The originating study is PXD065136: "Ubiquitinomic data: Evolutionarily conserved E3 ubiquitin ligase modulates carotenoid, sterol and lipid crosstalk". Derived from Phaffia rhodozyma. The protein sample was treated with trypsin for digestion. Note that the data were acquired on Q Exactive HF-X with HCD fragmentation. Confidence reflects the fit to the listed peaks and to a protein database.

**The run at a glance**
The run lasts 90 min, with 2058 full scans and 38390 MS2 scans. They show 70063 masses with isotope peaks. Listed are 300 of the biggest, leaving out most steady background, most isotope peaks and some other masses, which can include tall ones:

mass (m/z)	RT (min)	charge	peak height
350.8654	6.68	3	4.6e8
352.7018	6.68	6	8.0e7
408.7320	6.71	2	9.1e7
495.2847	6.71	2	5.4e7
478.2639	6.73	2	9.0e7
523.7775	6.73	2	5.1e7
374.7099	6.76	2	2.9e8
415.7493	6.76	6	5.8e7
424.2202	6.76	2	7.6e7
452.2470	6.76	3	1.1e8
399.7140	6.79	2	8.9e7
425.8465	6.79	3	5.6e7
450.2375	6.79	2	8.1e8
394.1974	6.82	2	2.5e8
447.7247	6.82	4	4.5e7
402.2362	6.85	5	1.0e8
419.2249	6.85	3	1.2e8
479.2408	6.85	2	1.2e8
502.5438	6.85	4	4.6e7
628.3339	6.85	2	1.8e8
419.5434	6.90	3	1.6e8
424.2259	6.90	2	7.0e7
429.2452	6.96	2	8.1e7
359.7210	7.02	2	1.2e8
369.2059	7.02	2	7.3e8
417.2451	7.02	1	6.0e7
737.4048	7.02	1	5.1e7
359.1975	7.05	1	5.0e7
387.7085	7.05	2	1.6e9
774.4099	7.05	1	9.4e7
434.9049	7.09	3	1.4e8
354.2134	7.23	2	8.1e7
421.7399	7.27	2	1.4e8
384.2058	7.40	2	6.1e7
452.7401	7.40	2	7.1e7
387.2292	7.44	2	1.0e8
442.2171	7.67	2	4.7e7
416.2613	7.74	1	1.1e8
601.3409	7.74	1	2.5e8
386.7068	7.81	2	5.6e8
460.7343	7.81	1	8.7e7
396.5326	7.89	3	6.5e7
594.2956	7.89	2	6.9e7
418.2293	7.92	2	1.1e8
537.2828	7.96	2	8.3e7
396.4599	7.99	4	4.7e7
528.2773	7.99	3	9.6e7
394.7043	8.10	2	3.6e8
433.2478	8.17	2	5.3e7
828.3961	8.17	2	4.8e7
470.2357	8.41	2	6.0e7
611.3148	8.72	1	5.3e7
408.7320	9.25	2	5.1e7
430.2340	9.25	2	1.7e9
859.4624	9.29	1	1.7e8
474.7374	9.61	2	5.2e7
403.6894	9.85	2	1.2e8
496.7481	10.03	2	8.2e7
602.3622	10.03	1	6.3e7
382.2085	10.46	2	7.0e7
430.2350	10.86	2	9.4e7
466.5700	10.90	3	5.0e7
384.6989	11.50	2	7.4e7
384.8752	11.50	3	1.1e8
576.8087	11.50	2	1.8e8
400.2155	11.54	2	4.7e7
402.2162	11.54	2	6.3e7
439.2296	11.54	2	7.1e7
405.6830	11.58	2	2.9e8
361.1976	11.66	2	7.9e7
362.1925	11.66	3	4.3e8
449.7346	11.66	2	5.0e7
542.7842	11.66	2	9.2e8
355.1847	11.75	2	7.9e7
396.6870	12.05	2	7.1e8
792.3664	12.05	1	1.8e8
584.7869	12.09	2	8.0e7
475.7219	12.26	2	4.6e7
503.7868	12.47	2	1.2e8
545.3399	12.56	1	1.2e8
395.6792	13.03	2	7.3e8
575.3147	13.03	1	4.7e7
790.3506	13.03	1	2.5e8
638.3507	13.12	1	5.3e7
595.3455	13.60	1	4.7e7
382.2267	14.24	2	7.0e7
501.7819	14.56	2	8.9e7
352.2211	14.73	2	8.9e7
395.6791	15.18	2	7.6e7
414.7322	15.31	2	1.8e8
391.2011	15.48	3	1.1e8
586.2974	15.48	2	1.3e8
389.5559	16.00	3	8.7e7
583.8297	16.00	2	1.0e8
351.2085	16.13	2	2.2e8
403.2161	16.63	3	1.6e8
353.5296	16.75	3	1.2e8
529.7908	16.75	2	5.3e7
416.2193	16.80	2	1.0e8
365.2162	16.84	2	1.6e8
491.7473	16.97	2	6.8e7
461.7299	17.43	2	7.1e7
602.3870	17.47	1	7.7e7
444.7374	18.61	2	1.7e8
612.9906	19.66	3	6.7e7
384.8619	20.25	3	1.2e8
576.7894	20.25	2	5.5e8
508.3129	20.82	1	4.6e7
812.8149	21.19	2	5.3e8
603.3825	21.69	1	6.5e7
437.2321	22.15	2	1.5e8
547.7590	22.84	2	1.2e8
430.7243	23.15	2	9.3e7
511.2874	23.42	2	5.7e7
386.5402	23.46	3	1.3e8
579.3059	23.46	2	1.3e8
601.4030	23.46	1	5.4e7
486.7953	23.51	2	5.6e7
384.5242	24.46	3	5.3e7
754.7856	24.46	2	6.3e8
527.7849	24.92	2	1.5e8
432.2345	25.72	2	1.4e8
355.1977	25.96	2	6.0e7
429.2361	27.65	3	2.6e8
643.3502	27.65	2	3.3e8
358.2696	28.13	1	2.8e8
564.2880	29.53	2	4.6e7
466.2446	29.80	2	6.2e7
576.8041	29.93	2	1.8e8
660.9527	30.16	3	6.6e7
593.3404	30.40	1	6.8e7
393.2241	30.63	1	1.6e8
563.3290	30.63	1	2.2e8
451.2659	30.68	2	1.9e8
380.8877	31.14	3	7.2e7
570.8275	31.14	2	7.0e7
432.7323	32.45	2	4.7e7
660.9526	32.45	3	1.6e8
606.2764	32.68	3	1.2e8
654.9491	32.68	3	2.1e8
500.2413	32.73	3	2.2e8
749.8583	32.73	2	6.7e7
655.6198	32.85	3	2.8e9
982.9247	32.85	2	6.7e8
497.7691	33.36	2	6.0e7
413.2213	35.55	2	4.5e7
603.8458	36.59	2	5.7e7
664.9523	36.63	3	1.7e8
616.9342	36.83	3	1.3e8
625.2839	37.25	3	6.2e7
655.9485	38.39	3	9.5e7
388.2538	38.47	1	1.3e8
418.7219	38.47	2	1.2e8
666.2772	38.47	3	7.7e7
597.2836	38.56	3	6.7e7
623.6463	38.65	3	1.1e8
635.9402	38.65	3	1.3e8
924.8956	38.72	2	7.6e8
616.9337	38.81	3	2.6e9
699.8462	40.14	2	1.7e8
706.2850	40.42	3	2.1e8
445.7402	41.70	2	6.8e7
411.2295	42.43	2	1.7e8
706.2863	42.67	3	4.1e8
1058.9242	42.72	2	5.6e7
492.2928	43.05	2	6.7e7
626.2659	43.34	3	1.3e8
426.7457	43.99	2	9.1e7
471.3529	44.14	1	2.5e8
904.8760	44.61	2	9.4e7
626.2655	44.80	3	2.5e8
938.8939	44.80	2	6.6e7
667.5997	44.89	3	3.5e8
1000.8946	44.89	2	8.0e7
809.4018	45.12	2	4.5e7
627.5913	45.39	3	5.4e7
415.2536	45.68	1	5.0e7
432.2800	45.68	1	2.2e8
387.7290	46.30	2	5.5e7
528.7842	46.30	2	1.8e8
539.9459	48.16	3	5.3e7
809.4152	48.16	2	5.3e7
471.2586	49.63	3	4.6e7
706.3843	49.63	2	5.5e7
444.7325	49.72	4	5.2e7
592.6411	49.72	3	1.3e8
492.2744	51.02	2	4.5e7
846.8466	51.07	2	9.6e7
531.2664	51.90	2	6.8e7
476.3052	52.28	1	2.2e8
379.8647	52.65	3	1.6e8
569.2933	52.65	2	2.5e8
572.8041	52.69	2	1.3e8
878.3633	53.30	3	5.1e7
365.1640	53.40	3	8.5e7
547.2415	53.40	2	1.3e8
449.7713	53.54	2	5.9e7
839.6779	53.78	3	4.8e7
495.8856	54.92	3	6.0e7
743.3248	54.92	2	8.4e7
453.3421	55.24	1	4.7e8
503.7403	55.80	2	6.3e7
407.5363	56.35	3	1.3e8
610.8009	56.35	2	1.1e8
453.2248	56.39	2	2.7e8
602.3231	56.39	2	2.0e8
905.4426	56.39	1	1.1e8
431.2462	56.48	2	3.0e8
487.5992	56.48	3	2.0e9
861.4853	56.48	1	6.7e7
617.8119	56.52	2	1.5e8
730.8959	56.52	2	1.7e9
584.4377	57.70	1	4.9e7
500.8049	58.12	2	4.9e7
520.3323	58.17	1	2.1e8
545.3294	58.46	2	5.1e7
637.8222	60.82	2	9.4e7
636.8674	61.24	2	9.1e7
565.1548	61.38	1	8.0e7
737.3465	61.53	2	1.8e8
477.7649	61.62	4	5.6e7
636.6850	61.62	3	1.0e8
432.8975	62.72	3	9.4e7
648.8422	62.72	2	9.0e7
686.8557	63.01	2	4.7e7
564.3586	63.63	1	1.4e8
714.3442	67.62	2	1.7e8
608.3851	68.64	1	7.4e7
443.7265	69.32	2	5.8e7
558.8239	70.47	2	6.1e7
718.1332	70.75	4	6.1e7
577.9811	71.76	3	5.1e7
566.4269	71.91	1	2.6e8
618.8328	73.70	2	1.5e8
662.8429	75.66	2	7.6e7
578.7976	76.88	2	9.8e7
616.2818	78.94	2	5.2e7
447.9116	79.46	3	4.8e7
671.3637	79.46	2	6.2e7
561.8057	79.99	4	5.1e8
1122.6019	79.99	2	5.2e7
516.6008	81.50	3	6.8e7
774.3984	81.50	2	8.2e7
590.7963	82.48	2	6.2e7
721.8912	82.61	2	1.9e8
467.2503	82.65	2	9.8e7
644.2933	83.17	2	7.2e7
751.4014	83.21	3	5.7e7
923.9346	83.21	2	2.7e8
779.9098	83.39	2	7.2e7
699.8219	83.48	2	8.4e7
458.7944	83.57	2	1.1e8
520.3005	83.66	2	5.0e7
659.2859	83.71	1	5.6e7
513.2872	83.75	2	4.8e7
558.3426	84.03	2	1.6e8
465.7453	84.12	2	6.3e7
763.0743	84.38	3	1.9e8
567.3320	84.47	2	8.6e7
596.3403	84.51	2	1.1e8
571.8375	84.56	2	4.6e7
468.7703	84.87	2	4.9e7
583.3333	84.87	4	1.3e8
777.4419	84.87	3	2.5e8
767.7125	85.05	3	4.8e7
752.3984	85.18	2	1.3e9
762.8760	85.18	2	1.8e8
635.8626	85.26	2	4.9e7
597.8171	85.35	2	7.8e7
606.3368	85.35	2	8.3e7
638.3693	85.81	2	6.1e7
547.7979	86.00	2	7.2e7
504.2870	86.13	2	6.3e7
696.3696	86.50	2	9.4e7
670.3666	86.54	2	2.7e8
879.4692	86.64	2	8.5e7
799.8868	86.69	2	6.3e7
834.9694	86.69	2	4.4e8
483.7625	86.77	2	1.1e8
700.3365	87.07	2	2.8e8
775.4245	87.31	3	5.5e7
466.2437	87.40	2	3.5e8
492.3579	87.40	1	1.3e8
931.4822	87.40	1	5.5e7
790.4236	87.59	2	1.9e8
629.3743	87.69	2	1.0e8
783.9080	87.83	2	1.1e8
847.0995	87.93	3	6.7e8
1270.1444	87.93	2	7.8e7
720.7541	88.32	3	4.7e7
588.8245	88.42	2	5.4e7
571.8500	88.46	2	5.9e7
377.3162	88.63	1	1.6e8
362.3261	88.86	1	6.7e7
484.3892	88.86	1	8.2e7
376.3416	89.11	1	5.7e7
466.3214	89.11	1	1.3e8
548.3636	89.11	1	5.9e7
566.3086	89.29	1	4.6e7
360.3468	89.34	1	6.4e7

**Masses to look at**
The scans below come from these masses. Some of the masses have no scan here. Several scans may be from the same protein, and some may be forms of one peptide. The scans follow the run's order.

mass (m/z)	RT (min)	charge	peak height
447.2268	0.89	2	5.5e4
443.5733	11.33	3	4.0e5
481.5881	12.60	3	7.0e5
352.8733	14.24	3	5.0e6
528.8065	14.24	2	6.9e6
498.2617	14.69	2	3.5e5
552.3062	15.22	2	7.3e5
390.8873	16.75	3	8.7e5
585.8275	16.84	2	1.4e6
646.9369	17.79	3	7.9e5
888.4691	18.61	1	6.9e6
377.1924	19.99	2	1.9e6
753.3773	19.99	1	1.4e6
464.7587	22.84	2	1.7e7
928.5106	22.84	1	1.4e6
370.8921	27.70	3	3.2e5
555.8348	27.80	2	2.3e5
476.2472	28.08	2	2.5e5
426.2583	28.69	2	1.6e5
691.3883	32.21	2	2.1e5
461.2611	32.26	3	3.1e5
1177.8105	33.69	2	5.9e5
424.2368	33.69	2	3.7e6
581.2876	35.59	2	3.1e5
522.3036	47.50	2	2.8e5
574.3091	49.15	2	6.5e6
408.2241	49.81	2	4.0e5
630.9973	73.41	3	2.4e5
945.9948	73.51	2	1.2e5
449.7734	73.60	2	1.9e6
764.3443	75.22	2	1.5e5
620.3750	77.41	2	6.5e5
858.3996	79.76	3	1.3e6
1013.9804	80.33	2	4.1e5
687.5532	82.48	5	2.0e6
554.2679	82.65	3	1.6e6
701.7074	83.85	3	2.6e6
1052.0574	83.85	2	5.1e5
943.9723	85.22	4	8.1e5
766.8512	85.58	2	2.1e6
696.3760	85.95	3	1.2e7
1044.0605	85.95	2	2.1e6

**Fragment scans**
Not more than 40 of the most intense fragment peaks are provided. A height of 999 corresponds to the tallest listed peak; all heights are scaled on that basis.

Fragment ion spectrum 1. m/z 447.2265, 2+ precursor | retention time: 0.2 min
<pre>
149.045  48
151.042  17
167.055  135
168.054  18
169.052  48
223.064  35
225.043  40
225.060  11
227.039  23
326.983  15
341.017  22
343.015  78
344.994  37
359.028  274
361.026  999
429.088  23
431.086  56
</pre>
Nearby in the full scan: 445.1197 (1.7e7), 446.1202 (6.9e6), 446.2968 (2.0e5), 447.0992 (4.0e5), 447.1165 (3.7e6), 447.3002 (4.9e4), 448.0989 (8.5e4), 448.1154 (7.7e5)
Sequence: KPYQSDR (very low, 30%)
From: Nuclear localization sequence binding protein (A0A0F7SUG4, Phaffia rhodozyma), if the peptide is right
Fragment ions: -

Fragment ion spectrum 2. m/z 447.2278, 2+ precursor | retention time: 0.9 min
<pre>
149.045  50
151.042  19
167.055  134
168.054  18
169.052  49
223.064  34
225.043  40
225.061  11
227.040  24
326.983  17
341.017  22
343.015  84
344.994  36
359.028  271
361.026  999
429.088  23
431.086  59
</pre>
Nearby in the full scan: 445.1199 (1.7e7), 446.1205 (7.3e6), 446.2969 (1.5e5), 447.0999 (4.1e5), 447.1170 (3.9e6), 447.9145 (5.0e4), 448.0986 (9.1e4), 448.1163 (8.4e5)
Sequence: unassigned

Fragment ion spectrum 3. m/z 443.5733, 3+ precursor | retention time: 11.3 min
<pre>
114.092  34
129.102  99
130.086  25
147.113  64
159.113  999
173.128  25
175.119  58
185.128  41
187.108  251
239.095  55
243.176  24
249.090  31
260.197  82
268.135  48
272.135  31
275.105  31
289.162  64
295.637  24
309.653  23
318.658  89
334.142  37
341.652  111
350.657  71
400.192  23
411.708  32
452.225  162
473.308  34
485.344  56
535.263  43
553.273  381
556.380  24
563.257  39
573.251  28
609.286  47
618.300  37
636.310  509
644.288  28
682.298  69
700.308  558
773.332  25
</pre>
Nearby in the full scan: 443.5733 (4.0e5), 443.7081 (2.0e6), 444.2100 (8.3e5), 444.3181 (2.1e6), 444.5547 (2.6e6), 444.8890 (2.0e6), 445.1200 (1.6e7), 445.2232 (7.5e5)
Sequence: KADEEAEAPLKK (fairly high, 90%)
From: Nuclear localization sequence binding protein (A0A0F7SUG4, Phaffia rhodozyma)
Fragment ions: y1 147.113, y4 485.344, y4 2+ 243.176, y5 556.380, b5 573.251, b6 644.288, b7 773.332, y1-H2O 129.102, y1-NH3 130.086

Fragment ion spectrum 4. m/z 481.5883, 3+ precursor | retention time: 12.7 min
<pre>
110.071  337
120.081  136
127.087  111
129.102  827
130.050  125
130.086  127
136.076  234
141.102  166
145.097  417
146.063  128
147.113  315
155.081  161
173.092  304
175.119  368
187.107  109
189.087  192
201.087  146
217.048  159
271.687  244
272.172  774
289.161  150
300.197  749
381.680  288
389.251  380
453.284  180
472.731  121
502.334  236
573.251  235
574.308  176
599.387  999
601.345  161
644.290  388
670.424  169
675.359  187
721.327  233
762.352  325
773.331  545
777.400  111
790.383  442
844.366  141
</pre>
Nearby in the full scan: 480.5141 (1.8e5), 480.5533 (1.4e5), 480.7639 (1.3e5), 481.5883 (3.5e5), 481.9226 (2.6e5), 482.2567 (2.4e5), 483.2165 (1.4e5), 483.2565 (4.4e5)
Compared with scan 3, the neutral mass is about 114.05 Da heavier. Shared peaks include that scan's b5, b6, b7 and y1. Shifted by that mass, divided by the ion's charge: scan 3's y4 to 599.387, y4 2+ to 300.197, y5 to 670.424.
Sequence: KADEEAEAPLK[+114.0429]K (high, 99%)
From: Nuclear localization sequence binding protein (A0A0F7SUG4, Phaffia rhodozyma)
Fragment ions: y1 147.113, y2 389.251, y3 502.334, y4 599.387, y4 2+ 300.197, y5 670.424, b5 573.251, b6 644.290, b7 773.331, b8 844.366, y1-H2O 129.102, y1-NH3 130.086, internal PLK[+114.0429] 453.284

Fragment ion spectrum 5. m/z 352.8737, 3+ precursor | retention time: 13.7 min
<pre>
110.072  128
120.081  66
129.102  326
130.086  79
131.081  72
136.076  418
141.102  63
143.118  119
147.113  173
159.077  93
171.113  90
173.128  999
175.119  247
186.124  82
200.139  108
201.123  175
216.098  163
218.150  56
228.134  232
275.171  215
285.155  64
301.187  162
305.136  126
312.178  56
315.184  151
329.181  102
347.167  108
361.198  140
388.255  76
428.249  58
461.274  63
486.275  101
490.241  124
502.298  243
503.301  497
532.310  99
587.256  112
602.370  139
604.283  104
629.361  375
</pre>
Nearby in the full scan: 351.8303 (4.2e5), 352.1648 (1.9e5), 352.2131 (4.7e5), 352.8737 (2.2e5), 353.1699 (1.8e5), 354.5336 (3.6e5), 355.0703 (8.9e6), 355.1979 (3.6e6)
Sequence: TGGIVPAEGKK (high, 99%)
From: Nuclear localization sequence binding protein (A0A0F7SUG4, Phaffia rhodozyma)
Fragment ions: y1 147.113, y4 461.274, y5 532.310, y6 629.361, y6 2+ 315.184, b2 159.077, b3 216.098, b4 329.181, b5 428.249, y1-H2O 129.102, y1-NH3 130.086, a2 131.081, a4 301.187, internal GGI 228.134

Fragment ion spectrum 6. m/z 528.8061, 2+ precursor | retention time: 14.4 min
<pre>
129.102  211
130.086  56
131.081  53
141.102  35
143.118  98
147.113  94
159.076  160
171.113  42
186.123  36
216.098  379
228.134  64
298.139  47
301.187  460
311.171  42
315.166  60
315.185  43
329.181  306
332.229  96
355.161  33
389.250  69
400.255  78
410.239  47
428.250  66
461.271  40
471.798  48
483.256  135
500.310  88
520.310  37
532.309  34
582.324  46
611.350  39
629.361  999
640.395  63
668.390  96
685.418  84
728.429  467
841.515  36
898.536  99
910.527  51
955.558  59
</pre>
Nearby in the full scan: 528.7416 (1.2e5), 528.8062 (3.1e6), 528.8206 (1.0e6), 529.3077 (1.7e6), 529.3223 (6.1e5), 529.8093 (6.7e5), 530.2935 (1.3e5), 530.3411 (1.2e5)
Same neutral mass as scan 5, at another charge. Shared peaks include that scan's b3, b4, b5, y1, y4, y5, y6 and y6 2+.
Sequence: TGGIVPAEGKK (high, 99%)
From: Nuclear localization sequence binding protein (A0A0F7SUG4, Phaffia rhodozyma)
Fragment ions: y1 147.113, y3 332.229, y4 461.271, y5 532.309, y6 629.361, y6 2+ 315.185, y7 728.429, y8 841.515, y9 898.536, y10 955.558, b2 159.076, b3 216.098, b4 329.181, b5 428.250, y1-H2O 129.102, y1-NH3 130.086, y6-H2O 611.350, b4-H2O 311.171, b5-H2O 410.239, a2 131.081, a4 301.187, a5 400.255, internal GI-CO 143.118, internal GI 171.113, internal GK 186.123, internal GGI 228.134, internal PAE 298.139, internal EGK 315.166, internal PAEG 355.161, internal PAEGK 483.256

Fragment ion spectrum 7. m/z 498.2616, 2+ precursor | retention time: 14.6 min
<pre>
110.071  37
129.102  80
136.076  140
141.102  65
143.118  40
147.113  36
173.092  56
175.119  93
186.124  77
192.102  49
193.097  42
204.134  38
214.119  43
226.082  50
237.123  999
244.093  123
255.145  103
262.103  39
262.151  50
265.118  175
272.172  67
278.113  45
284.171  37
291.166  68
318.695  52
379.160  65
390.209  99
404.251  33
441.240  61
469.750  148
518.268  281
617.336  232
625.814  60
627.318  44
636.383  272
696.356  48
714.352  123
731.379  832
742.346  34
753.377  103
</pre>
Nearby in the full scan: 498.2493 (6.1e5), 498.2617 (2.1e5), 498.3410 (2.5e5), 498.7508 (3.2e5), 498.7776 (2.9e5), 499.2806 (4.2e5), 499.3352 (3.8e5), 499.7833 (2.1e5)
Sequence: K[+114.0429]GYELSGK (fairly high, 90%)
From: Nuclear localization sequence binding protein (A0A0F7SUG4, Phaffia rhodozyma)
Fragment ions: y1 147.113, y2 204.134, y3 291.166, y4 404.251, y6 696.356, y7 753.377, y1-H2O 129.102, y2-H2O 186.124, a2 272.172, immonium Y 136.076
Probable second peptide in the scan: TYNVQQSR (2+, m/z 498.25): y1 175.119, y2 262.151, b2 265.118, b3 379.160, y3 390.209, y4 518.268, y5 617.336, y6 731.379

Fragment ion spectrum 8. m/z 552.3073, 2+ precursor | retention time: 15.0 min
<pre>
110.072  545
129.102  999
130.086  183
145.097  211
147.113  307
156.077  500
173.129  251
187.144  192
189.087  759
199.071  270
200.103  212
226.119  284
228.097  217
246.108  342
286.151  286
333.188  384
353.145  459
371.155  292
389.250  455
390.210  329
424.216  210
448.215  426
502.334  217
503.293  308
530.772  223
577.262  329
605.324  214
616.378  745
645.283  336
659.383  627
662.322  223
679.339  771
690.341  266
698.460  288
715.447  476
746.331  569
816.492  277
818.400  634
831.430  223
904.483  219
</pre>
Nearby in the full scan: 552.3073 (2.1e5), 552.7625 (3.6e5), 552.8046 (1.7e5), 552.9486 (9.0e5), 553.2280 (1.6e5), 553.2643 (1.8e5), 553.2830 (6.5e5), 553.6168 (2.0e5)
Sequence: ESATVNLK[+114.0429]K (high, 99%)
From: Protein phosphatase 2A regulatory subunit A and related proteins (A0A0F7SH63, Phaffia rhodozyma)
Fragment ions: y1 147.113, y2 389.250, y3 502.334, y4 616.378, y5 715.447, y6 816.492, y1-H2O 129.102, y1-NH3 130.086, b2-H2O 199.071, b4-H2O 371.155, a2 189.087

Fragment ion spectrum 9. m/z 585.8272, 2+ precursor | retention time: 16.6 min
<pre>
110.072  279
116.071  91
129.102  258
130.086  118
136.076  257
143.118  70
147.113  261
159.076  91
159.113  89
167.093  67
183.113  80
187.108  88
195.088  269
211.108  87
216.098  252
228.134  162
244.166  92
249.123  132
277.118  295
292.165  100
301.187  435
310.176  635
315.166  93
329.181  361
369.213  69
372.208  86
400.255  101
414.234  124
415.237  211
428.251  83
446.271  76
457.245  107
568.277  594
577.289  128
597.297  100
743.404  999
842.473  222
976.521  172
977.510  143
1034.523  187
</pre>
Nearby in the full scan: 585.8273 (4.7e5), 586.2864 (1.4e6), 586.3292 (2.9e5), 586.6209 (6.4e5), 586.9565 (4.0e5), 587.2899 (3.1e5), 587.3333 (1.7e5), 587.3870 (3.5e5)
Relative to scan 5, this peptide measures about 114.04 Da heavier. Recurring here: scan 5's b2, b3, b4, b5 and y1. Shifted by that mass, divided by the ion's charge: that scan's y6 to 743.404, y6 2+ to 372.208.
Sequence: TGGIVPAEGK[+114.0429]K (high, 99%)
From: Nuclear localization sequence binding protein (A0A0F7SUG4, Phaffia rhodozyma)
Fragment ions: y1 147.113, y3 446.271, y6 743.404, y6 2+ 372.208, y7 842.473, b2 159.076, b3 216.098, b4 329.181, b5 428.251, y1-H2O 129.102, y1-NH3 130.086, y5-NH3 2+ 315.166, a4 301.187, a5 400.255, internal GGI 228.134, internal PAEGK[+114.0429] 597.297

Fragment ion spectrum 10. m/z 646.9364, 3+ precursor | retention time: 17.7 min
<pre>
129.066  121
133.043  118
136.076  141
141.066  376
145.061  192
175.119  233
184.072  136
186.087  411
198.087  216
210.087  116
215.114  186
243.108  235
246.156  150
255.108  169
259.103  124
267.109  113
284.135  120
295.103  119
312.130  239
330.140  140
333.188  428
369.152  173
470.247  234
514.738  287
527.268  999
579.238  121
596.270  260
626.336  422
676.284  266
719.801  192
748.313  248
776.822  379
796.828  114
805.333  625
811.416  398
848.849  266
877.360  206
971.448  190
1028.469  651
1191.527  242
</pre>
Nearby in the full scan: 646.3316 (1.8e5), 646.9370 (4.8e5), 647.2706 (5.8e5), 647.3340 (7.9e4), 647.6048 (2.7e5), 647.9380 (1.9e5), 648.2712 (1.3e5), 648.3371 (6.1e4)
Sequence: GGAGSGGGSC[+57.0215]YGC[+57.0215]GQVGHSAR (medium, 75%)
Fragment ions: y1 175.119, y2 246.156, y3 333.188, y4 470.247, y5 527.268, y6 626.336, y8 811.416, y9 971.448, y10 1028.469, y10 2+ 514.738, y11 1191.527, y11 2+ 596.270, y12 2+ 676.284, y13 2+ 719.801, y14 2+ 748.313, y15 2+ 776.822, y16 2+ 805.333, y17 2+ 848.849, y18 2+ 877.360, b3 186.087, b4 243.108, b5 330.140, b5-H2O 312.130, b6-H2O 369.152, a4 215.114, internal GA 129.066, internal GS 145.061, internal GSGG 259.103, immonium C(cam) 133.043, immonium Y 136.076

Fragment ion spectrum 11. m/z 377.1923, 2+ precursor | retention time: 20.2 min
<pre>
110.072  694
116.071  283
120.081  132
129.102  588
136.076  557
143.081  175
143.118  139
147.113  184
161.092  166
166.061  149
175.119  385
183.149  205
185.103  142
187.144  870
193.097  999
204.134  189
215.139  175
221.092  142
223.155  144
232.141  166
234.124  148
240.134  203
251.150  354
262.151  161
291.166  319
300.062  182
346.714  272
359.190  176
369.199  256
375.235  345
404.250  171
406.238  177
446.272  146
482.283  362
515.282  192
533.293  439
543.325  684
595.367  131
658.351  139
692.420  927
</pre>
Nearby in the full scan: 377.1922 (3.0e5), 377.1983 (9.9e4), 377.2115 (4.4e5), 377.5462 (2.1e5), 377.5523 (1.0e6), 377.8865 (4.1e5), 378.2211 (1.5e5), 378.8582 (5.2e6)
Against scan 7, this peptide measures about 242.14 Da lighter. Recurring here: scan 7's y1, y2, y3 and y4.
Sequence: GYELSGK (high, 99%)
From: Nuclear localization sequence binding protein (A0A0F7SUG4, Phaffia rhodozyma)
Fragment ions: y1 147.113, y2 204.134, y3 291.166, y4 404.250, y5 533.293, b2 221.092, y1-H2O 129.102, y5-H2O 515.282, a2 193.097, immonium Y 136.076
Probable second peptide in the scan: TIEKDPALSR (3+, m/z 377.21): y1 175.119, b2 215.139, y2 262.151, y3 375.235, y4 446.272, y5 543.325, y6 658.351

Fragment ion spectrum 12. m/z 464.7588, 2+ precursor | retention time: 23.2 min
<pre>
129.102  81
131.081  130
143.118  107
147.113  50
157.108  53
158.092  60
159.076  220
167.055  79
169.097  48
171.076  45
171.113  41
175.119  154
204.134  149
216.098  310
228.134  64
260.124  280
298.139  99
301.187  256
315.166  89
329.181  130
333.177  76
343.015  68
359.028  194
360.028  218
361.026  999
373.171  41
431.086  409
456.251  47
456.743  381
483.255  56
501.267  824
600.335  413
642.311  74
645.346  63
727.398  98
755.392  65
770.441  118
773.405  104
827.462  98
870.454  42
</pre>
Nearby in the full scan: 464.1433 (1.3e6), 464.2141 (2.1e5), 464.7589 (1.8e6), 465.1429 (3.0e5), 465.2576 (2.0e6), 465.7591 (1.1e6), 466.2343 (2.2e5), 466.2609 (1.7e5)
Against scan 6, this peptide measures about 128.09 Da lighter. The peaks in common include that scan's b2, b3, b4 and y1. Moved by the same mass: that scan's y3 to 204.134 (y2 here), y4 to 333.177 (y3 here), y6 to 501.267 (y5 here), y7 to 600.335 (y6 here), y9 to 770.441 (y8 here).
Sequence: TGGIVPAEGK (high, 99%)
From: Nuclear localization sequence binding protein (A0A0F7SUG4, Phaffia rhodozyma)
Fragment ions: y1 147.113, y2 204.134, y3 333.177, y5 501.267, y6 600.335, y8 770.441, y9 827.462, b2 159.076, b3 216.098, b4 329.181, y1-H2O 129.102, y3-H2O 315.166, y5-H2O 483.255, a2 131.081, a4 301.187, internal GGI 228.134, internal PAE 298.139

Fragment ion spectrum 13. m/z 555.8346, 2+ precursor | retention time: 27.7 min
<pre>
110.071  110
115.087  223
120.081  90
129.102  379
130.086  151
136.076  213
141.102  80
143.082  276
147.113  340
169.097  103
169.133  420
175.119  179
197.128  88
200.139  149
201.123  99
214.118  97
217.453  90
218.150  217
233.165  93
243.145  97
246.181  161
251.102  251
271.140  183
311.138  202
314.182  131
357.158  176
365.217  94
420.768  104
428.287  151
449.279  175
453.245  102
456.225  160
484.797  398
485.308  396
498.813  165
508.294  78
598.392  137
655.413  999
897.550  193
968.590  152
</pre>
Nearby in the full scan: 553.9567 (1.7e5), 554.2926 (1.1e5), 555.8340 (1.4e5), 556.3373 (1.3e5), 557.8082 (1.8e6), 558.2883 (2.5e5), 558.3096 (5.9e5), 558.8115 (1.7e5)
Sequence: AAAK[+114.0429]GLGPLAK (high, 99%)
From: Protein phosphatase 2A regulatory subunit A and related proteins (A0A0F7SH63, Phaffia rhodozyma)
Fragment ions: y1 147.113, y2 218.150, y4 428.287, y5 485.308, y6 598.392, y7 655.413, y8 897.550, y8 2+ 449.279, y9 968.590, y9 2+ 484.797, b2 143.082, b3 214.118, y1-H2O 129.102, y1-NH3 130.086, y2-H2O 200.139, y2-NH3 201.123, a2 115.087, internal AK[+114.0429] 314.182

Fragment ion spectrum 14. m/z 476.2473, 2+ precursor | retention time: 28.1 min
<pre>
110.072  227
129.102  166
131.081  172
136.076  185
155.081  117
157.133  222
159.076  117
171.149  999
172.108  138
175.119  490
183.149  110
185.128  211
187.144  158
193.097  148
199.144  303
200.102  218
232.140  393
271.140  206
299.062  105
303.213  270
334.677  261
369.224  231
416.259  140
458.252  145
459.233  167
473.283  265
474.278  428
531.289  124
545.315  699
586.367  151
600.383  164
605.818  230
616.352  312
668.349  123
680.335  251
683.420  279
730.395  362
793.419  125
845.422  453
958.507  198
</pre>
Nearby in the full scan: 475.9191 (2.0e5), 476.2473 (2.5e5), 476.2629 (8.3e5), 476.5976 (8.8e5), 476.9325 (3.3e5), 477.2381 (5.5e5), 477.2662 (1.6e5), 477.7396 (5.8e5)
Sequence: SAIDFDKR (medium, 65%)
From: Ribosomal protein S7 (A0A0F7SL29, Phaffia rhodozyma), if the peptide is right
Fragment ions: y1 175.119, y2 303.213, y5 680.335, y6 793.419, b2 159.076, a2 131.081

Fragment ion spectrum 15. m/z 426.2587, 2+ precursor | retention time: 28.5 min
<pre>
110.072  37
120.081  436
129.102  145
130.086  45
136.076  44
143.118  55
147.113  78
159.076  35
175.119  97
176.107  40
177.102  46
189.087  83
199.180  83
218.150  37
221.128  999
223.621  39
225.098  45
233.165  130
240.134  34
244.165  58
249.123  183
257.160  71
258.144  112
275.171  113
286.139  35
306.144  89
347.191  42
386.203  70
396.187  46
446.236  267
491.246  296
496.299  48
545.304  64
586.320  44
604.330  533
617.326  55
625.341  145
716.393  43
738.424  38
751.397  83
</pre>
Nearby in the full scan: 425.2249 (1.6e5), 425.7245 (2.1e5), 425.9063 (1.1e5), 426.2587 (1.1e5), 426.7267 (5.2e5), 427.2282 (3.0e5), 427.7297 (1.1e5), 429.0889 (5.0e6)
Sequence: ILEAIHR (fairly high, 90%)
From: Ribosomal protein S7 (A0A0F7SL29, Phaffia rhodozyma)
Fragment ions: y1 175.119, y4 496.299, y5 625.341, y6 738.424, a2 199.180, immonium H 110.072

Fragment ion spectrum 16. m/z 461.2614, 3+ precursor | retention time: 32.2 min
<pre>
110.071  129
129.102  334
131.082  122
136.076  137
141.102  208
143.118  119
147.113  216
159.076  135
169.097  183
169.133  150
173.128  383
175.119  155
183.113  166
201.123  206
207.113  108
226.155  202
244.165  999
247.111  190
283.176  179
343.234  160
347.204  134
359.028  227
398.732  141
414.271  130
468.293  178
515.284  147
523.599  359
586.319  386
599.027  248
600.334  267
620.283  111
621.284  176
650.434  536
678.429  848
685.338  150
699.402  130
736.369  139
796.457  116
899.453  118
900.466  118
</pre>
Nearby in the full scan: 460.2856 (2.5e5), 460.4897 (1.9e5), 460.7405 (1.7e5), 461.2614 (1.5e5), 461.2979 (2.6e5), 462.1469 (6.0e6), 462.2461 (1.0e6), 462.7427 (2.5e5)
Sequence: KSEVAAPVADAPVK (fairly high, 95%); alternatively KSEVAAPVADAVPK (very low, 5%)
From: Nuclear localization sequence binding protein (A0A0F7SUG4, Phaffia rhodozyma)
Fragment ions, assuming the first: y1 147.113, y3 343.234, y4 414.271, y6 600.334, y7 699.402, y8 796.457, y8 2+ 398.732, b5 515.284, b6 586.319, y1-H2O 129.102

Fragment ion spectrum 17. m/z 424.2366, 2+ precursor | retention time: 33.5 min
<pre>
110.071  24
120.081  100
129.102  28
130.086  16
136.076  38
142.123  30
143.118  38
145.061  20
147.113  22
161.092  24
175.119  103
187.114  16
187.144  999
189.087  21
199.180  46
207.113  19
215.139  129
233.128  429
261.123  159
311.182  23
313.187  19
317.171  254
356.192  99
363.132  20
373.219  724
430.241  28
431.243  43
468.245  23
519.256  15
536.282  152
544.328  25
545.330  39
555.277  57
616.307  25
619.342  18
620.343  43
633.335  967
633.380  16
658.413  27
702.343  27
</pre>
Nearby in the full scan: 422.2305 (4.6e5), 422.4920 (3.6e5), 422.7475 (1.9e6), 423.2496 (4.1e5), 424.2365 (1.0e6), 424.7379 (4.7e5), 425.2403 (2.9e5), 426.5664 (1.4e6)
Sequence: TIPYPTR (medium, 75%)
From: Ribosomal protein S7 (A0A0F7SL29, Phaffia rhodozyma), if the peptide is right
Fragment ions: y1 175.119, y3 373.219, y4 536.282, y5 633.335, y5 2+ 317.171, b2 215.139, y3-NH3 356.192, y4-NH3 519.256, y5-NH3 616.307, a2 187.144, internal PY-CO 233.128, internal PY 261.123, immonium Y 136.076

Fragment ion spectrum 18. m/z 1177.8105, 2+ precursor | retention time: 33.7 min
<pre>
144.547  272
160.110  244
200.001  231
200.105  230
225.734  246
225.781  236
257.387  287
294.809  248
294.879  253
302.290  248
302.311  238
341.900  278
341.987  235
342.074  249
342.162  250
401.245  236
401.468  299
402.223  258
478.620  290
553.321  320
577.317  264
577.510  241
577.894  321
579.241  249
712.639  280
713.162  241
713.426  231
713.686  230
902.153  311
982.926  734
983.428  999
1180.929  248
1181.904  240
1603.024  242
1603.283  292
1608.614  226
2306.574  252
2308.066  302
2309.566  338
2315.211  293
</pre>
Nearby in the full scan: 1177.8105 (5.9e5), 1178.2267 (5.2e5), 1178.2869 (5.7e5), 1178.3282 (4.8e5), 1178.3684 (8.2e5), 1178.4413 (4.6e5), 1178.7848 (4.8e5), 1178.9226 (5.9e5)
Sequence: unknown

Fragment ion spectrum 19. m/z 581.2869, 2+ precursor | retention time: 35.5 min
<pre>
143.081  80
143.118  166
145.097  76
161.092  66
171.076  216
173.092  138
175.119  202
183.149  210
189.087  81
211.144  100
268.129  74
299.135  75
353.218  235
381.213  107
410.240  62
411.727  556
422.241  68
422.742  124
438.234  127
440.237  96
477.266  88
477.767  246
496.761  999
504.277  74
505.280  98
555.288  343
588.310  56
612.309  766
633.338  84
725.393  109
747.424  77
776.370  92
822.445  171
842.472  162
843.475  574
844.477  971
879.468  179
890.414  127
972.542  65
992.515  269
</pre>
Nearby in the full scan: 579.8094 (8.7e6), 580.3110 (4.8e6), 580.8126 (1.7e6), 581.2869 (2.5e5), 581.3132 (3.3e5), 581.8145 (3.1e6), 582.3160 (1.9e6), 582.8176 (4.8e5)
Sequence: TAVNGMDIQGR (fairly high, 85%)
From: Nuclear localization sequence binding protein (A0A0F7SUG4, Phaffia rhodozyma)
Fragment ions: y1 175.119, y5 588.310, y7 776.370, y8 890.414, b2 173.092, a2 145.097

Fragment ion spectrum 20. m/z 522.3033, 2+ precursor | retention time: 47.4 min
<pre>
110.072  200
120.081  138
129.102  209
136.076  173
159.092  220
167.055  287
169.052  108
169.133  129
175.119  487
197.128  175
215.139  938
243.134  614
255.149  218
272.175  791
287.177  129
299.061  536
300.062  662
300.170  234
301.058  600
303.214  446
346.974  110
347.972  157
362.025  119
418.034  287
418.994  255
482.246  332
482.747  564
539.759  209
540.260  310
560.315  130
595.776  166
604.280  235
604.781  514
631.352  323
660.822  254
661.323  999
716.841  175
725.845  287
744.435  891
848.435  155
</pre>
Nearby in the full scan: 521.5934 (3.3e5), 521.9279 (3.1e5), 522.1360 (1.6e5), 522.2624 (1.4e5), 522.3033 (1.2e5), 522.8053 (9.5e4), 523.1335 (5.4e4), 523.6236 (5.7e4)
Sequence: WILAAADKR (fairly high, 85%)
From: Ribosomal protein S7 (A0A0F7SL29, Phaffia rhodozyma)
Fragment ions: y1 175.119, y2 303.214, y5 560.315, y6 631.352, y7 744.435, b2 300.170, a2 272.175, immonium W 159.092

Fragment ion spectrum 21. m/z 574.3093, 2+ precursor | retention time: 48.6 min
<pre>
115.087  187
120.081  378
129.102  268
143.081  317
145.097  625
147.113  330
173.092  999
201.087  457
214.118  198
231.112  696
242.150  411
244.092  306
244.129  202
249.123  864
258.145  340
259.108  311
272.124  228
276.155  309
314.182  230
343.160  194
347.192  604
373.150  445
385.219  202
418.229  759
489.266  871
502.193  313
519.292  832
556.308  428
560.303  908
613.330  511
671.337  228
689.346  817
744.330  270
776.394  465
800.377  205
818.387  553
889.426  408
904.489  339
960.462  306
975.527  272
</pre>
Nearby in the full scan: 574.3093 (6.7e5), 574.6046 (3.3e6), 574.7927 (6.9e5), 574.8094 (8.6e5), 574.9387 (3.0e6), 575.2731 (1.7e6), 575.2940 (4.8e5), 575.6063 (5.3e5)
Sequence: TAASGQLPGFAK (fairly high, 90%)
From: Protein phosphatase 2A regulatory subunit A and related proteins (A0A0F7SH63, Phaffia rhodozyma)
Fragment ions: y1 147.113, y5 519.292, y9 904.489, y10 975.527, b2 173.092, b3 244.129, y1-H2O 129.102, a2 145.097, immonium F 120.081

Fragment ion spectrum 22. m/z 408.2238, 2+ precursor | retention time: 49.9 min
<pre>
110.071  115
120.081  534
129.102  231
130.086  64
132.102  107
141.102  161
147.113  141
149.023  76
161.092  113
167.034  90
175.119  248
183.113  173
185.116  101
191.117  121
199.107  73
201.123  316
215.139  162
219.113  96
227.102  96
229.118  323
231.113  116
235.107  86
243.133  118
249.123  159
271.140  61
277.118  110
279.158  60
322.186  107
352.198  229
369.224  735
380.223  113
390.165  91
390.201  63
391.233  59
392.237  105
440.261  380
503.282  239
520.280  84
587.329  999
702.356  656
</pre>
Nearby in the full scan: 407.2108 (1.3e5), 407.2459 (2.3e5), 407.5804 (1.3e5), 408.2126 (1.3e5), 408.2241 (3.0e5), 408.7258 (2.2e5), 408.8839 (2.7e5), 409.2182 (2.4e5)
Sequence: IDFAPPR (high, 99%)
From: Nuclear localization sequence binding protein (A0A0F7SUG4, Phaffia rhodozyma)
Fragment ions: y1 175.119, y3 369.224, y4 440.261, y5 587.329, y6 702.356, b2 229.118, y3-NH3 352.198, a2 201.123, internal FA-CO 191.117, internal FA 219.113, immonium F 120.081

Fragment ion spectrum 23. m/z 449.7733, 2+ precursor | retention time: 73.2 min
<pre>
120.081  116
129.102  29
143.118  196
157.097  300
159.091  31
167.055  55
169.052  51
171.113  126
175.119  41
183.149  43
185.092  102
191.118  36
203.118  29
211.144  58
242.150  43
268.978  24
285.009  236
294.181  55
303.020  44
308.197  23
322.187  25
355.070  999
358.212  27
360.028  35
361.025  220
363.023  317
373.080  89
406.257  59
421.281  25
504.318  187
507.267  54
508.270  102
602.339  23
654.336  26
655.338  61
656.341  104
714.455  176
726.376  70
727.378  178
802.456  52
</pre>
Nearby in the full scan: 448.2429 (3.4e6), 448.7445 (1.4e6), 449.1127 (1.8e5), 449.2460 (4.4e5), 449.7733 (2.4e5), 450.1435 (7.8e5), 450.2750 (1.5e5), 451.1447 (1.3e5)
Sequence: SPPLPIFK (high, 98%)
From: Ribosomal protein S7 (A0A0F7SL29, Phaffia rhodozyma)
Fragment ions: y2 294.181, y4 504.318, y6 714.455, y7 2+ 406.257, b2 185.092, y1-H2O 129.102, a2 157.097, internal PPL 308.197, internal PIF 358.212, internal PLPI 421.281, immonium F 120.081

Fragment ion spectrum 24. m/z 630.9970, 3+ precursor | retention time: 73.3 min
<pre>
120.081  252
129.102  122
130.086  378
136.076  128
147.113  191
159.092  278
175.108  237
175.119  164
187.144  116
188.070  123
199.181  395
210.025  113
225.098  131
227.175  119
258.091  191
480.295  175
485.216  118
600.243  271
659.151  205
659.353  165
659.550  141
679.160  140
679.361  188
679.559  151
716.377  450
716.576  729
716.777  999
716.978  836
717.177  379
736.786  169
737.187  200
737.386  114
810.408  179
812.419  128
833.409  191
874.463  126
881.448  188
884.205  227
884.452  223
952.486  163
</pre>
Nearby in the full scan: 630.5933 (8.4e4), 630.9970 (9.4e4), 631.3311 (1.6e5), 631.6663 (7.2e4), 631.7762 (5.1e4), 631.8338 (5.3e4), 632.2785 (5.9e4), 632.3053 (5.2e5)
Sequence: LLPC[+57.0215]VQDLAADQSPHVK (fairly high, 90%)
From: Protein phosphatase 2A regulatory subunit A and related proteins (A0A0F7SH63, Phaffia rhodozyma)
Fragment ions: y1 147.113, y4 480.295, y7 810.408, y8 881.448, y9 952.486, b2 227.175, y1-H2O 129.102, y1-NH3 130.086, a2 199.181

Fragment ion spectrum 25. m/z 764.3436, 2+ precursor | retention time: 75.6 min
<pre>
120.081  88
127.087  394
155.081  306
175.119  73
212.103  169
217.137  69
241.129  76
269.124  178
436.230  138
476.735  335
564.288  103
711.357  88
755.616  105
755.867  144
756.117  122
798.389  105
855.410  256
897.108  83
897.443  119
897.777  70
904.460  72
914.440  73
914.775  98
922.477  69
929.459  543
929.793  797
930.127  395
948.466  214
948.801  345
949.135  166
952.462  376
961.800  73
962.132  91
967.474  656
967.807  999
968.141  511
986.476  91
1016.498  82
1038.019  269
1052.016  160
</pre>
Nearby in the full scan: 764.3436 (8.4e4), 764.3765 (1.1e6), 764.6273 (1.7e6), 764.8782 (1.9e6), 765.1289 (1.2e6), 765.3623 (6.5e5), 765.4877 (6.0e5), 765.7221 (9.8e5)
Sequence: none found

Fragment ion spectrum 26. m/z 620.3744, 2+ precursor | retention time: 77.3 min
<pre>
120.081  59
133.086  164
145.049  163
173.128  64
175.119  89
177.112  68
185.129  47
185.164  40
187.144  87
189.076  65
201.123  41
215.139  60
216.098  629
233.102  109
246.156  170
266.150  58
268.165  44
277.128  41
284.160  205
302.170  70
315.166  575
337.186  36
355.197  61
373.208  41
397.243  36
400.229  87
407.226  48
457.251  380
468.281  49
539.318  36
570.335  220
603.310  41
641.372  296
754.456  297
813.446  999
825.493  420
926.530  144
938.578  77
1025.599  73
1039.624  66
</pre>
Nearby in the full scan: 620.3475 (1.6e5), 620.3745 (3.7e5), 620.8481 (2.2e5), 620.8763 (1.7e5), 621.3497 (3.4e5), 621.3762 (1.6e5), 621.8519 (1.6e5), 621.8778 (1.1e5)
Sequence: LSTIALALGPQR (high, 99%)
From: Protein phosphatase 2A regulatory subunit A and related proteins (A0A0F7SH63, Phaffia rhodozyma)
Fragment ions: y1 175.119, y3 400.229, y4 457.251, y5 570.335, y6 641.372, y7 754.456, y8 825.493, y9 938.578, y10 1039.624, b2 201.123, b3 302.170, b3-H2O 284.160, b4-H2O 397.243, b5-H2O 468.281, a2 173.128, internal LGP 268.165, internal STIA 373.208
Probable second peptide in the scan: TNVIPIIEDAR (2+, m/z 620.85): b2 216.098, y2 246.156, b3 315.166, y5 603.310, y7 813.446, y8 926.530, y9 1025.599

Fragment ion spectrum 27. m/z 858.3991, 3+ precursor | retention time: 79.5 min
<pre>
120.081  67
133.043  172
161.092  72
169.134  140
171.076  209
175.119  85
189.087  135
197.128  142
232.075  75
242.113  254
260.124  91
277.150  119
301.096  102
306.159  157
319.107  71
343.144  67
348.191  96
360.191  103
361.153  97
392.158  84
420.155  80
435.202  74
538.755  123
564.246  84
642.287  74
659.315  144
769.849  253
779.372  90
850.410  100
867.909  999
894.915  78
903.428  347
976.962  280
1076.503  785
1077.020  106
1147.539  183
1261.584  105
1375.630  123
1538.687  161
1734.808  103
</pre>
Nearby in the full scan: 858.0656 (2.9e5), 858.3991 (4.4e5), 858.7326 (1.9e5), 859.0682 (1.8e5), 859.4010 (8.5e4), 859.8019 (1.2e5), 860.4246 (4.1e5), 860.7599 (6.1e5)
Sequence: TSAC[+57.0215]SLFAPVYNNAPEASKEEMR via the M+1 peak (high, 99%)
From: Protein phosphatase 2A regulatory subunit A and related proteins (A0A0F7SH63, Phaffia rhodozyma)
Fragment ions: y1 175.119, y2 306.159, y3 435.202, y4 564.246, y6 779.372, y7 850.410, y9 1076.503, y9 2+ 538.755, y10 1147.539, y11 1261.584, y12 1375.630, y13 1538.687, y13 2+ 769.849, y15 1734.808, y15 2+ 867.909, y16 2+ 903.428, y17 2+ 976.962, y19 2+ 1077.020, b2 189.087, b3 260.124, b4 420.155, y16-NH3 2+ 894.915, b2-H2O 171.076, b3-H2O 242.113, a2 161.092, a4 392.158, internal PV-CO 169.134, internal PV 197.128, internal AC[+57.0215] 232.075, internal SAC[+57.0215]-H2O 301.096, internal SAC[+57.0215] 319.107, internal C[+57.0215]SL-H2O 343.144, internal SLF 348.191, internal PVY 360.191, internal C[+57.0215]SL 361.153, internal PVYNNA 659.315, immonium F 120.081, immonium C(cam) 133.043

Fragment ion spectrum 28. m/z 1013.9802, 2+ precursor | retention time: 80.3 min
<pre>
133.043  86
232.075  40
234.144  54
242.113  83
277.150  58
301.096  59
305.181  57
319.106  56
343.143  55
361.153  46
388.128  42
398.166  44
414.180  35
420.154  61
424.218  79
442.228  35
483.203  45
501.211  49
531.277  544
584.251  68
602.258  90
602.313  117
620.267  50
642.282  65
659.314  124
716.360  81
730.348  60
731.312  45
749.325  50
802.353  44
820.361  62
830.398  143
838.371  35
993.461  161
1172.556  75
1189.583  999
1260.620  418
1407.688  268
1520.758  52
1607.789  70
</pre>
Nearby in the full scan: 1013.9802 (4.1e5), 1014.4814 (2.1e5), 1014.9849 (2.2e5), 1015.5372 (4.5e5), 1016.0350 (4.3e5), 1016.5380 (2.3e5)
Sequence: TSAC[+57.0215]SLFAPVYNNAPEASK (high, 99%)
From: Protein phosphatase 2A regulatory subunit A and related proteins (A0A0F7SH63, Phaffia rhodozyma)
Fragment ions: y2 234.144, y3 305.181, y5 531.277, y6 602.313, y7 716.360, y8 830.398, y9 993.461, y11 1189.583, y12 1260.620, y13 1407.688, y14 1520.758, y15 1607.789, b4 420.154, b6 620.267, b8 838.371, y11-NH3 1172.556, b3-H2O 242.113, b6-H2O 602.258, b7-H2O 749.325, b8-H2O 820.361, internal AC[+57.0215] 232.075, internal SAC[+57.0215]-H2O 301.096, internal SAC[+57.0215] 319.106, internal C[+57.0215]SL-H2O 343.143, internal C[+57.0215]SL 361.153, internal PVYNNA 659.314, immonium C(cam) 133.043

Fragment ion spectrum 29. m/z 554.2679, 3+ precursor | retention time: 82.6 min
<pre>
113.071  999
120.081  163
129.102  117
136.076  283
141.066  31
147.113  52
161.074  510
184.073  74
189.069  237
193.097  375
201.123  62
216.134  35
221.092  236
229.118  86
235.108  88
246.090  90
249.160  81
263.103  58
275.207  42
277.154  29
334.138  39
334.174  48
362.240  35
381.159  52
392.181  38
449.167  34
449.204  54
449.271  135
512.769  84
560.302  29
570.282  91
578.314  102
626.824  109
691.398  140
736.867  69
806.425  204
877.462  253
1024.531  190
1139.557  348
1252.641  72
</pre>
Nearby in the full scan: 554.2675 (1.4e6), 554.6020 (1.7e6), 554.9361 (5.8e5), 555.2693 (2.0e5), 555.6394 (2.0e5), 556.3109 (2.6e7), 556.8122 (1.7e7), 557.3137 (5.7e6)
Sequence: GMGYIDFADLESSKK (high, 99%)
From: Nuclear localization sequence binding protein (A0A0F7SUG4, Phaffia rhodozyma)
Fragment ions: y1 147.113, y2 275.207, y3 362.240, y4 449.271, y5 578.314, y6 691.398, y7 806.425, y8 877.462, y9 1024.531, y9 2+ 512.769, y10 1139.557, y10 2+ 570.282, y11 1252.641, y11 2+ 626.824, y13 2+ 736.867, b2 189.069, b3 246.090, y1-H2O 129.102, y4-H2O 2+ 216.134, y5-H2O 560.302, a2 161.074, internal GY-CO 193.097, internal ID-CO 201.123, internal GY 221.092, internal ID 229.118, internal DF-CO 235.108, internal YI-CO 249.160, internal DF 263.103, internal YI 277.154, internal DFA 334.138, internal GYI 334.174, internal YID 392.181, internal DFAD 449.167, internal GYID 449.204, immonium F 120.081, immonium Y 136.076

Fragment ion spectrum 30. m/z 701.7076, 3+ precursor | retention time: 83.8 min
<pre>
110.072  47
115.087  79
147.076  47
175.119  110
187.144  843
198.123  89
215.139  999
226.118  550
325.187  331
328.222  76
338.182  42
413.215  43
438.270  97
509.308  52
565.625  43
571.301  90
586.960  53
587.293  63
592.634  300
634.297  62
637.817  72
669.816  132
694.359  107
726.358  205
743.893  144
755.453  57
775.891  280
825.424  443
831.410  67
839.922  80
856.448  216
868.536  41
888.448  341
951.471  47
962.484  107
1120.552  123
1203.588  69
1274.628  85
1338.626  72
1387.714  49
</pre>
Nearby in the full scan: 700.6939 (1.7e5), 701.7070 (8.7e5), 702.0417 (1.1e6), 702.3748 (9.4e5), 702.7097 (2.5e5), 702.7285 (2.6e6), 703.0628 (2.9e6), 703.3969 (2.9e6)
Sequence: TIIPQVLAM[+15.9949]GTHPNYLYR (high, 99%)
From: Protein phosphatase 2A regulatory subunit A and related proteins (A0A0F7SH63, Phaffia rhodozyma)
Fragment ions: y1 175.119, y2 338.182, y6 825.424, y6 2+ 413.215, y7 962.484, y9 1120.552, y10 2+ 634.297, y11 1338.626, y11 2+ 669.816, y12 2+ 726.358, y13 2+ 775.891, y14 2+ 839.922, y15 2+ 888.448, y15 3+ 592.634, b2 215.139, b3 328.222, y10-CH4SO 1203.588, y11-CH4SO 1274.628, y11-CH4SO 2+ 637.817, y12-CH4SO 1387.714, y12-CH4SO 2+ 694.359, y13-CH4SO 2+ 743.893, y14-NH3 2+ 831.410, y15-CH4SO 2+ 856.448, a2 187.144, internal PQ-CO 198.123, internal PQ 226.118, internal PQV 325.187, internal IPQV 438.270, internal PQVLA 509.308, immonium H 110.072

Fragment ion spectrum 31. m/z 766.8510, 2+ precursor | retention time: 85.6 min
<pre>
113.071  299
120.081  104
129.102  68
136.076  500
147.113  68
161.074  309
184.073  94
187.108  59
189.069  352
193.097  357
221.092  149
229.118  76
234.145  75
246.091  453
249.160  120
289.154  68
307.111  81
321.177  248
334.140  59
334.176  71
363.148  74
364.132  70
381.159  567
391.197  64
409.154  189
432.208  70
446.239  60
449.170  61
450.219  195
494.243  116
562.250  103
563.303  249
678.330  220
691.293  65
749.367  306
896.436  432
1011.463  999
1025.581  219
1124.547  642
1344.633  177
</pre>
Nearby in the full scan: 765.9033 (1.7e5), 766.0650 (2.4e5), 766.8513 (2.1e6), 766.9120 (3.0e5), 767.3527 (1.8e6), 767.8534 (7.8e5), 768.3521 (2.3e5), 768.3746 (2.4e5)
Compared with scan 29, the neutral mass is about 128.09 Da lighter. The peaks in common include that scan's b2, b3 and y1. Moved by the same mass: scan 29's y3 to 234.145 (y2 here), y4 to 321.177 (y3 here), y5 to 450.219 (y4 here), y6 to 563.303 (y5 here), y7 to 678.330 (y6 here).
Sequence: GMGYIDFADLESSK (high, 99%)
From: Nuclear localization sequence binding protein (A0A0F7SUG4, Phaffia rhodozyma)
Fragment ions: y1 147.113, y2 234.145, y3 321.177, y4 450.219, y5 563.303, y6 678.330, y7 749.367, y8 896.436, y9 1011.463, y10 1124.547, y12 1344.633, b2 189.069, b3 246.091, b4 409.154, y1-H2O 129.102, y4-H2O 432.208, a2 161.074, a4 381.159, internal GY-CO 193.097, internal GY 221.092, internal ID 229.118, internal DFA 334.140, internal GYI 334.176, immonium F 120.081, immonium Y 136.076

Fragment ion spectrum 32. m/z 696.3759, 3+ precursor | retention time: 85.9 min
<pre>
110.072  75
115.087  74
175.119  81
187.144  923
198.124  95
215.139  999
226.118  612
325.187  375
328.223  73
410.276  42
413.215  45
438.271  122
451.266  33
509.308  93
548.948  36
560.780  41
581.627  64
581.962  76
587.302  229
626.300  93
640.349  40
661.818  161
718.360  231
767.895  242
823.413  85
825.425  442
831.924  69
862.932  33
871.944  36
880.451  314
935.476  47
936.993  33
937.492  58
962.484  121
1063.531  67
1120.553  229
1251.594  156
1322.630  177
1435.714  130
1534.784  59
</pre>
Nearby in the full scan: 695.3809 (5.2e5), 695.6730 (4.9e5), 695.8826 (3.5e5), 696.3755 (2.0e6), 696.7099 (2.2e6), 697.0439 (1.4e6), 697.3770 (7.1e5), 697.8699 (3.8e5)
Against scan 30, the neutral mass is about 16.00 Da lighter. Shared peaks include scan 30's b2, b3, y1, y6, y6 2+, y7 and y9. Shifted by that mass, divided by the ion's charge: that scan's y10 2+ to 626.300, y11 to 1322.630, y11 2+ to 661.818, y12 2+ to 718.360, y13 2+ to 767.895.
Sequence: TIIPQVLAMGTHPNYLYR (high, 99%)
From: Protein phosphatase 2A regulatory subunit A and related proteins (A0A0F7SH63, Phaffia rhodozyma)
Fragment ions: y1 175.119, y3 451.266, y6 825.425, y6 2+ 413.215, y7 962.484, y8 1063.531, y9 1120.553, y9 2+ 560.780, y10 1251.594, y10 2+ 626.300, y11 1322.630, y11 2+ 661.818, y12 1435.714, y12 2+ 718.360, y13 1534.784, y13 2+ 767.895, y14 2+ 831.924, y15 2+ 880.451, y15 3+ 587.302, y16 2+ 936.993, b2 215.139, b3 328.223, y14-NH3 2+ 823.413, y15-NH3 2+ 871.944, a2 187.144, internal PQ-CO 198.124, internal PQ 226.118, internal PQV 325.187, internal IPQV 438.271, internal PQVLA 509.308, internal PQVLAM 640.349, immonium H 110.072, y16 2+ isotope 937.492

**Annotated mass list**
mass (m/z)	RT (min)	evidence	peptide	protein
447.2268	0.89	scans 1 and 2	KPYQSDR (only a guess)	Nuclear localization sequence binding protein (A0A0F7SUG4), if the peptide is right
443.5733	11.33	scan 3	KADEEAEAPLKK	Nuclear localization sequence binding protein (A0A0F7SUG4)
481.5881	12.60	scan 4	KADEEAEAPLK[+114.0429]K	Nuclear localization sequence binding protein (A0A0F7SUG4)
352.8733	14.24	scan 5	TGGIVPAEGKK	Nuclear localization sequence binding protein (A0A0F7SUG4)
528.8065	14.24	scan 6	TGGIVPAEGKK	Nuclear localization sequence binding protein (A0A0F7SUG4)
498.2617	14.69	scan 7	K[+114.0429]GYELSGK	Nuclear localization sequence binding protein (A0A0F7SUG4)
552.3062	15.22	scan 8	ESATVNLK[+114.0429]K	Protein phosphatase 2A regulatory subunit A and related proteins (A0A0F7SH63)
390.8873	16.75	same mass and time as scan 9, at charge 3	TGGIVPAEGK[+114.0429]K	Nuclear localization sequence binding protein (A0A0F7SUG4)
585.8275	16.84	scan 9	TGGIVPAEGK[+114.0429]K	Nuclear localization sequence binding protein (A0A0F7SUG4)
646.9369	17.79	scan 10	GGAGSGGGSC[+57.0215]YGC[+57.0215]GQVGHSAR (uncertain)	-
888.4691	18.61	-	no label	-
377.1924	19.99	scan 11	GYELSGK	Nuclear localization sequence binding protein (A0A0F7SUG4)
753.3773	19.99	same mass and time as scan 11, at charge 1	GYELSGK	Nuclear localization sequence binding protein (A0A0F7SUG4)
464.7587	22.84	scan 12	TGGIVPAEGK	Nuclear localization sequence binding protein (A0A0F7SUG4)
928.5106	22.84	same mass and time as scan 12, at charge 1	TGGIVPAEGK	Nuclear localization sequence binding protein (A0A0F7SUG4)
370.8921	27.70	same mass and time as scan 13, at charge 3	AAAK[+114.0429]GLGPLAK	Protein phosphatase 2A regulatory subunit A and related proteins (A0A0F7SH63)
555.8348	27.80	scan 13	AAAK[+114.0429]GLGPLAK	Protein phosphatase 2A regulatory subunit A and related proteins (A0A0F7SH63)
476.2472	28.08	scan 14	SAIDFDKR (uncertain)	Ribosomal protein S7 (A0A0F7SL29), if the peptide is right
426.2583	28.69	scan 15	ILEAIHR	Ribosomal protein S7 (A0A0F7SL29)
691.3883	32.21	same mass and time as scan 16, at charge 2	KSEVAAPVADAPVK	Nuclear localization sequence binding protein (A0A0F7SUG4)
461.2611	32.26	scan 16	KSEVAAPVADAPVK	Nuclear localization sequence binding protein (A0A0F7SUG4)
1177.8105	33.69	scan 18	no label	-
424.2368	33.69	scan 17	TIPYPTR (uncertain)	Ribosomal protein S7 (A0A0F7SL29), if the peptide is right
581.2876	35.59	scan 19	TAVNGMDIQGR	Nuclear localization sequence binding protein (A0A0F7SUG4)
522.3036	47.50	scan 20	WILAAADKR	Ribosomal protein S7 (A0A0F7SL29)
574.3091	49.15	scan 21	TAASGQLPGFAK	Protein phosphatase 2A regulatory subunit A and related proteins (A0A0F7SH63)
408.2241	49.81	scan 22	IDFAPPR	Nuclear localization sequence binding protein (A0A0F7SUG4)
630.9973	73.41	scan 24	LLPC[+57.0215]VQDLAADQSPHVK	Protein phosphatase 2A regulatory subunit A and related proteins (A0A0F7SH63)
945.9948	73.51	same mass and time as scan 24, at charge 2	LLPC[+57.0215]VQDLAADQSPHVK	Protein phosphatase 2A regulatory subunit A and related proteins (A0A0F7SH63)
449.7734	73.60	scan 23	SPPLPIFK	Ribosomal protein S7 (A0A0F7SL29)
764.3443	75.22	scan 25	no label	-
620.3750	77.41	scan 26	LSTIALALGPQR	Protein phosphatase 2A regulatory subunit A and related proteins (A0A0F7SH63)
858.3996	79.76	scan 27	TSAC[+57.0215]SLFAPVYNNAPEASKEEMR via the M+1 peak	Protein phosphatase 2A regulatory subunit A and related proteins (A0A0F7SH63)
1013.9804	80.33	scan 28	TSAC[+57.0215]SLFAPVYNNAPEASK	Protein phosphatase 2A regulatory subunit A and related proteins (A0A0F7SH63)
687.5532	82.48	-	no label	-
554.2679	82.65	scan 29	GMGYIDFADLESSKK	Nuclear localization sequence binding protein (A0A0F7SUG4)
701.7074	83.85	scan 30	TIIPQVLAM[+15.9949]GTHPNYLYR	Protein phosphatase 2A regulatory subunit A and related proteins (A0A0F7SH63)
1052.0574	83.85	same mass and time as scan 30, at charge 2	TIIPQVLAM[+15.9949]GTHPNYLYR	Protein phosphatase 2A regulatory subunit A and related proteins (A0A0F7SH63)
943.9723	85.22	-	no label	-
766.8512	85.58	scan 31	GMGYIDFADLESSK	Nuclear localization sequence binding protein (A0A0F7SUG4)
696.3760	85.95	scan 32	TIIPQVLAMGTHPNYLYR	Protein phosphatase 2A regulatory subunit A and related proteins (A0A0F7SH63)
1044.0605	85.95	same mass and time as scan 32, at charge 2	TIIPQVLAMGTHPNYLYR	Protein phosphatase 2A regulatory subunit A and related proteins (A0A0F7SH63)

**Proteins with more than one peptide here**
- Scans 3, 4, 5, 6, 7, 9, 11, 12, 16, 19, 22, 29 and 31: 10 peptides of Nuclear localization sequence binding protein (A0A0F7SUG4, Phaffia rhodozyma). These scans cover residues 11-24, 187-198, 263-284, 378-388, 392-398 and 463-473 of its 477 residues. Scan 1 may belong here too.
- Scans 8, 13, 21, 24, 26, 27, 28, 30 and 32: 8 peptides of Protein phosphatase 2A regulatory subunit A and related proteins (A0A0F7SH63, Phaffia rhodozyma). These scans cover residues 29-40, 139-161, 178-188, 296-307, 318-334, 452-460 and 473-490 of its 592 residues.
- Scans 15, 20 and 23: 3 peptides of Ribosomal protein S7 (A0A0F7SL29, Phaffia rhodozyma). These scans cover residues 117-123, 127-134 and 174-182 of its 227 residues. Scans 14 and 17 may belong here too.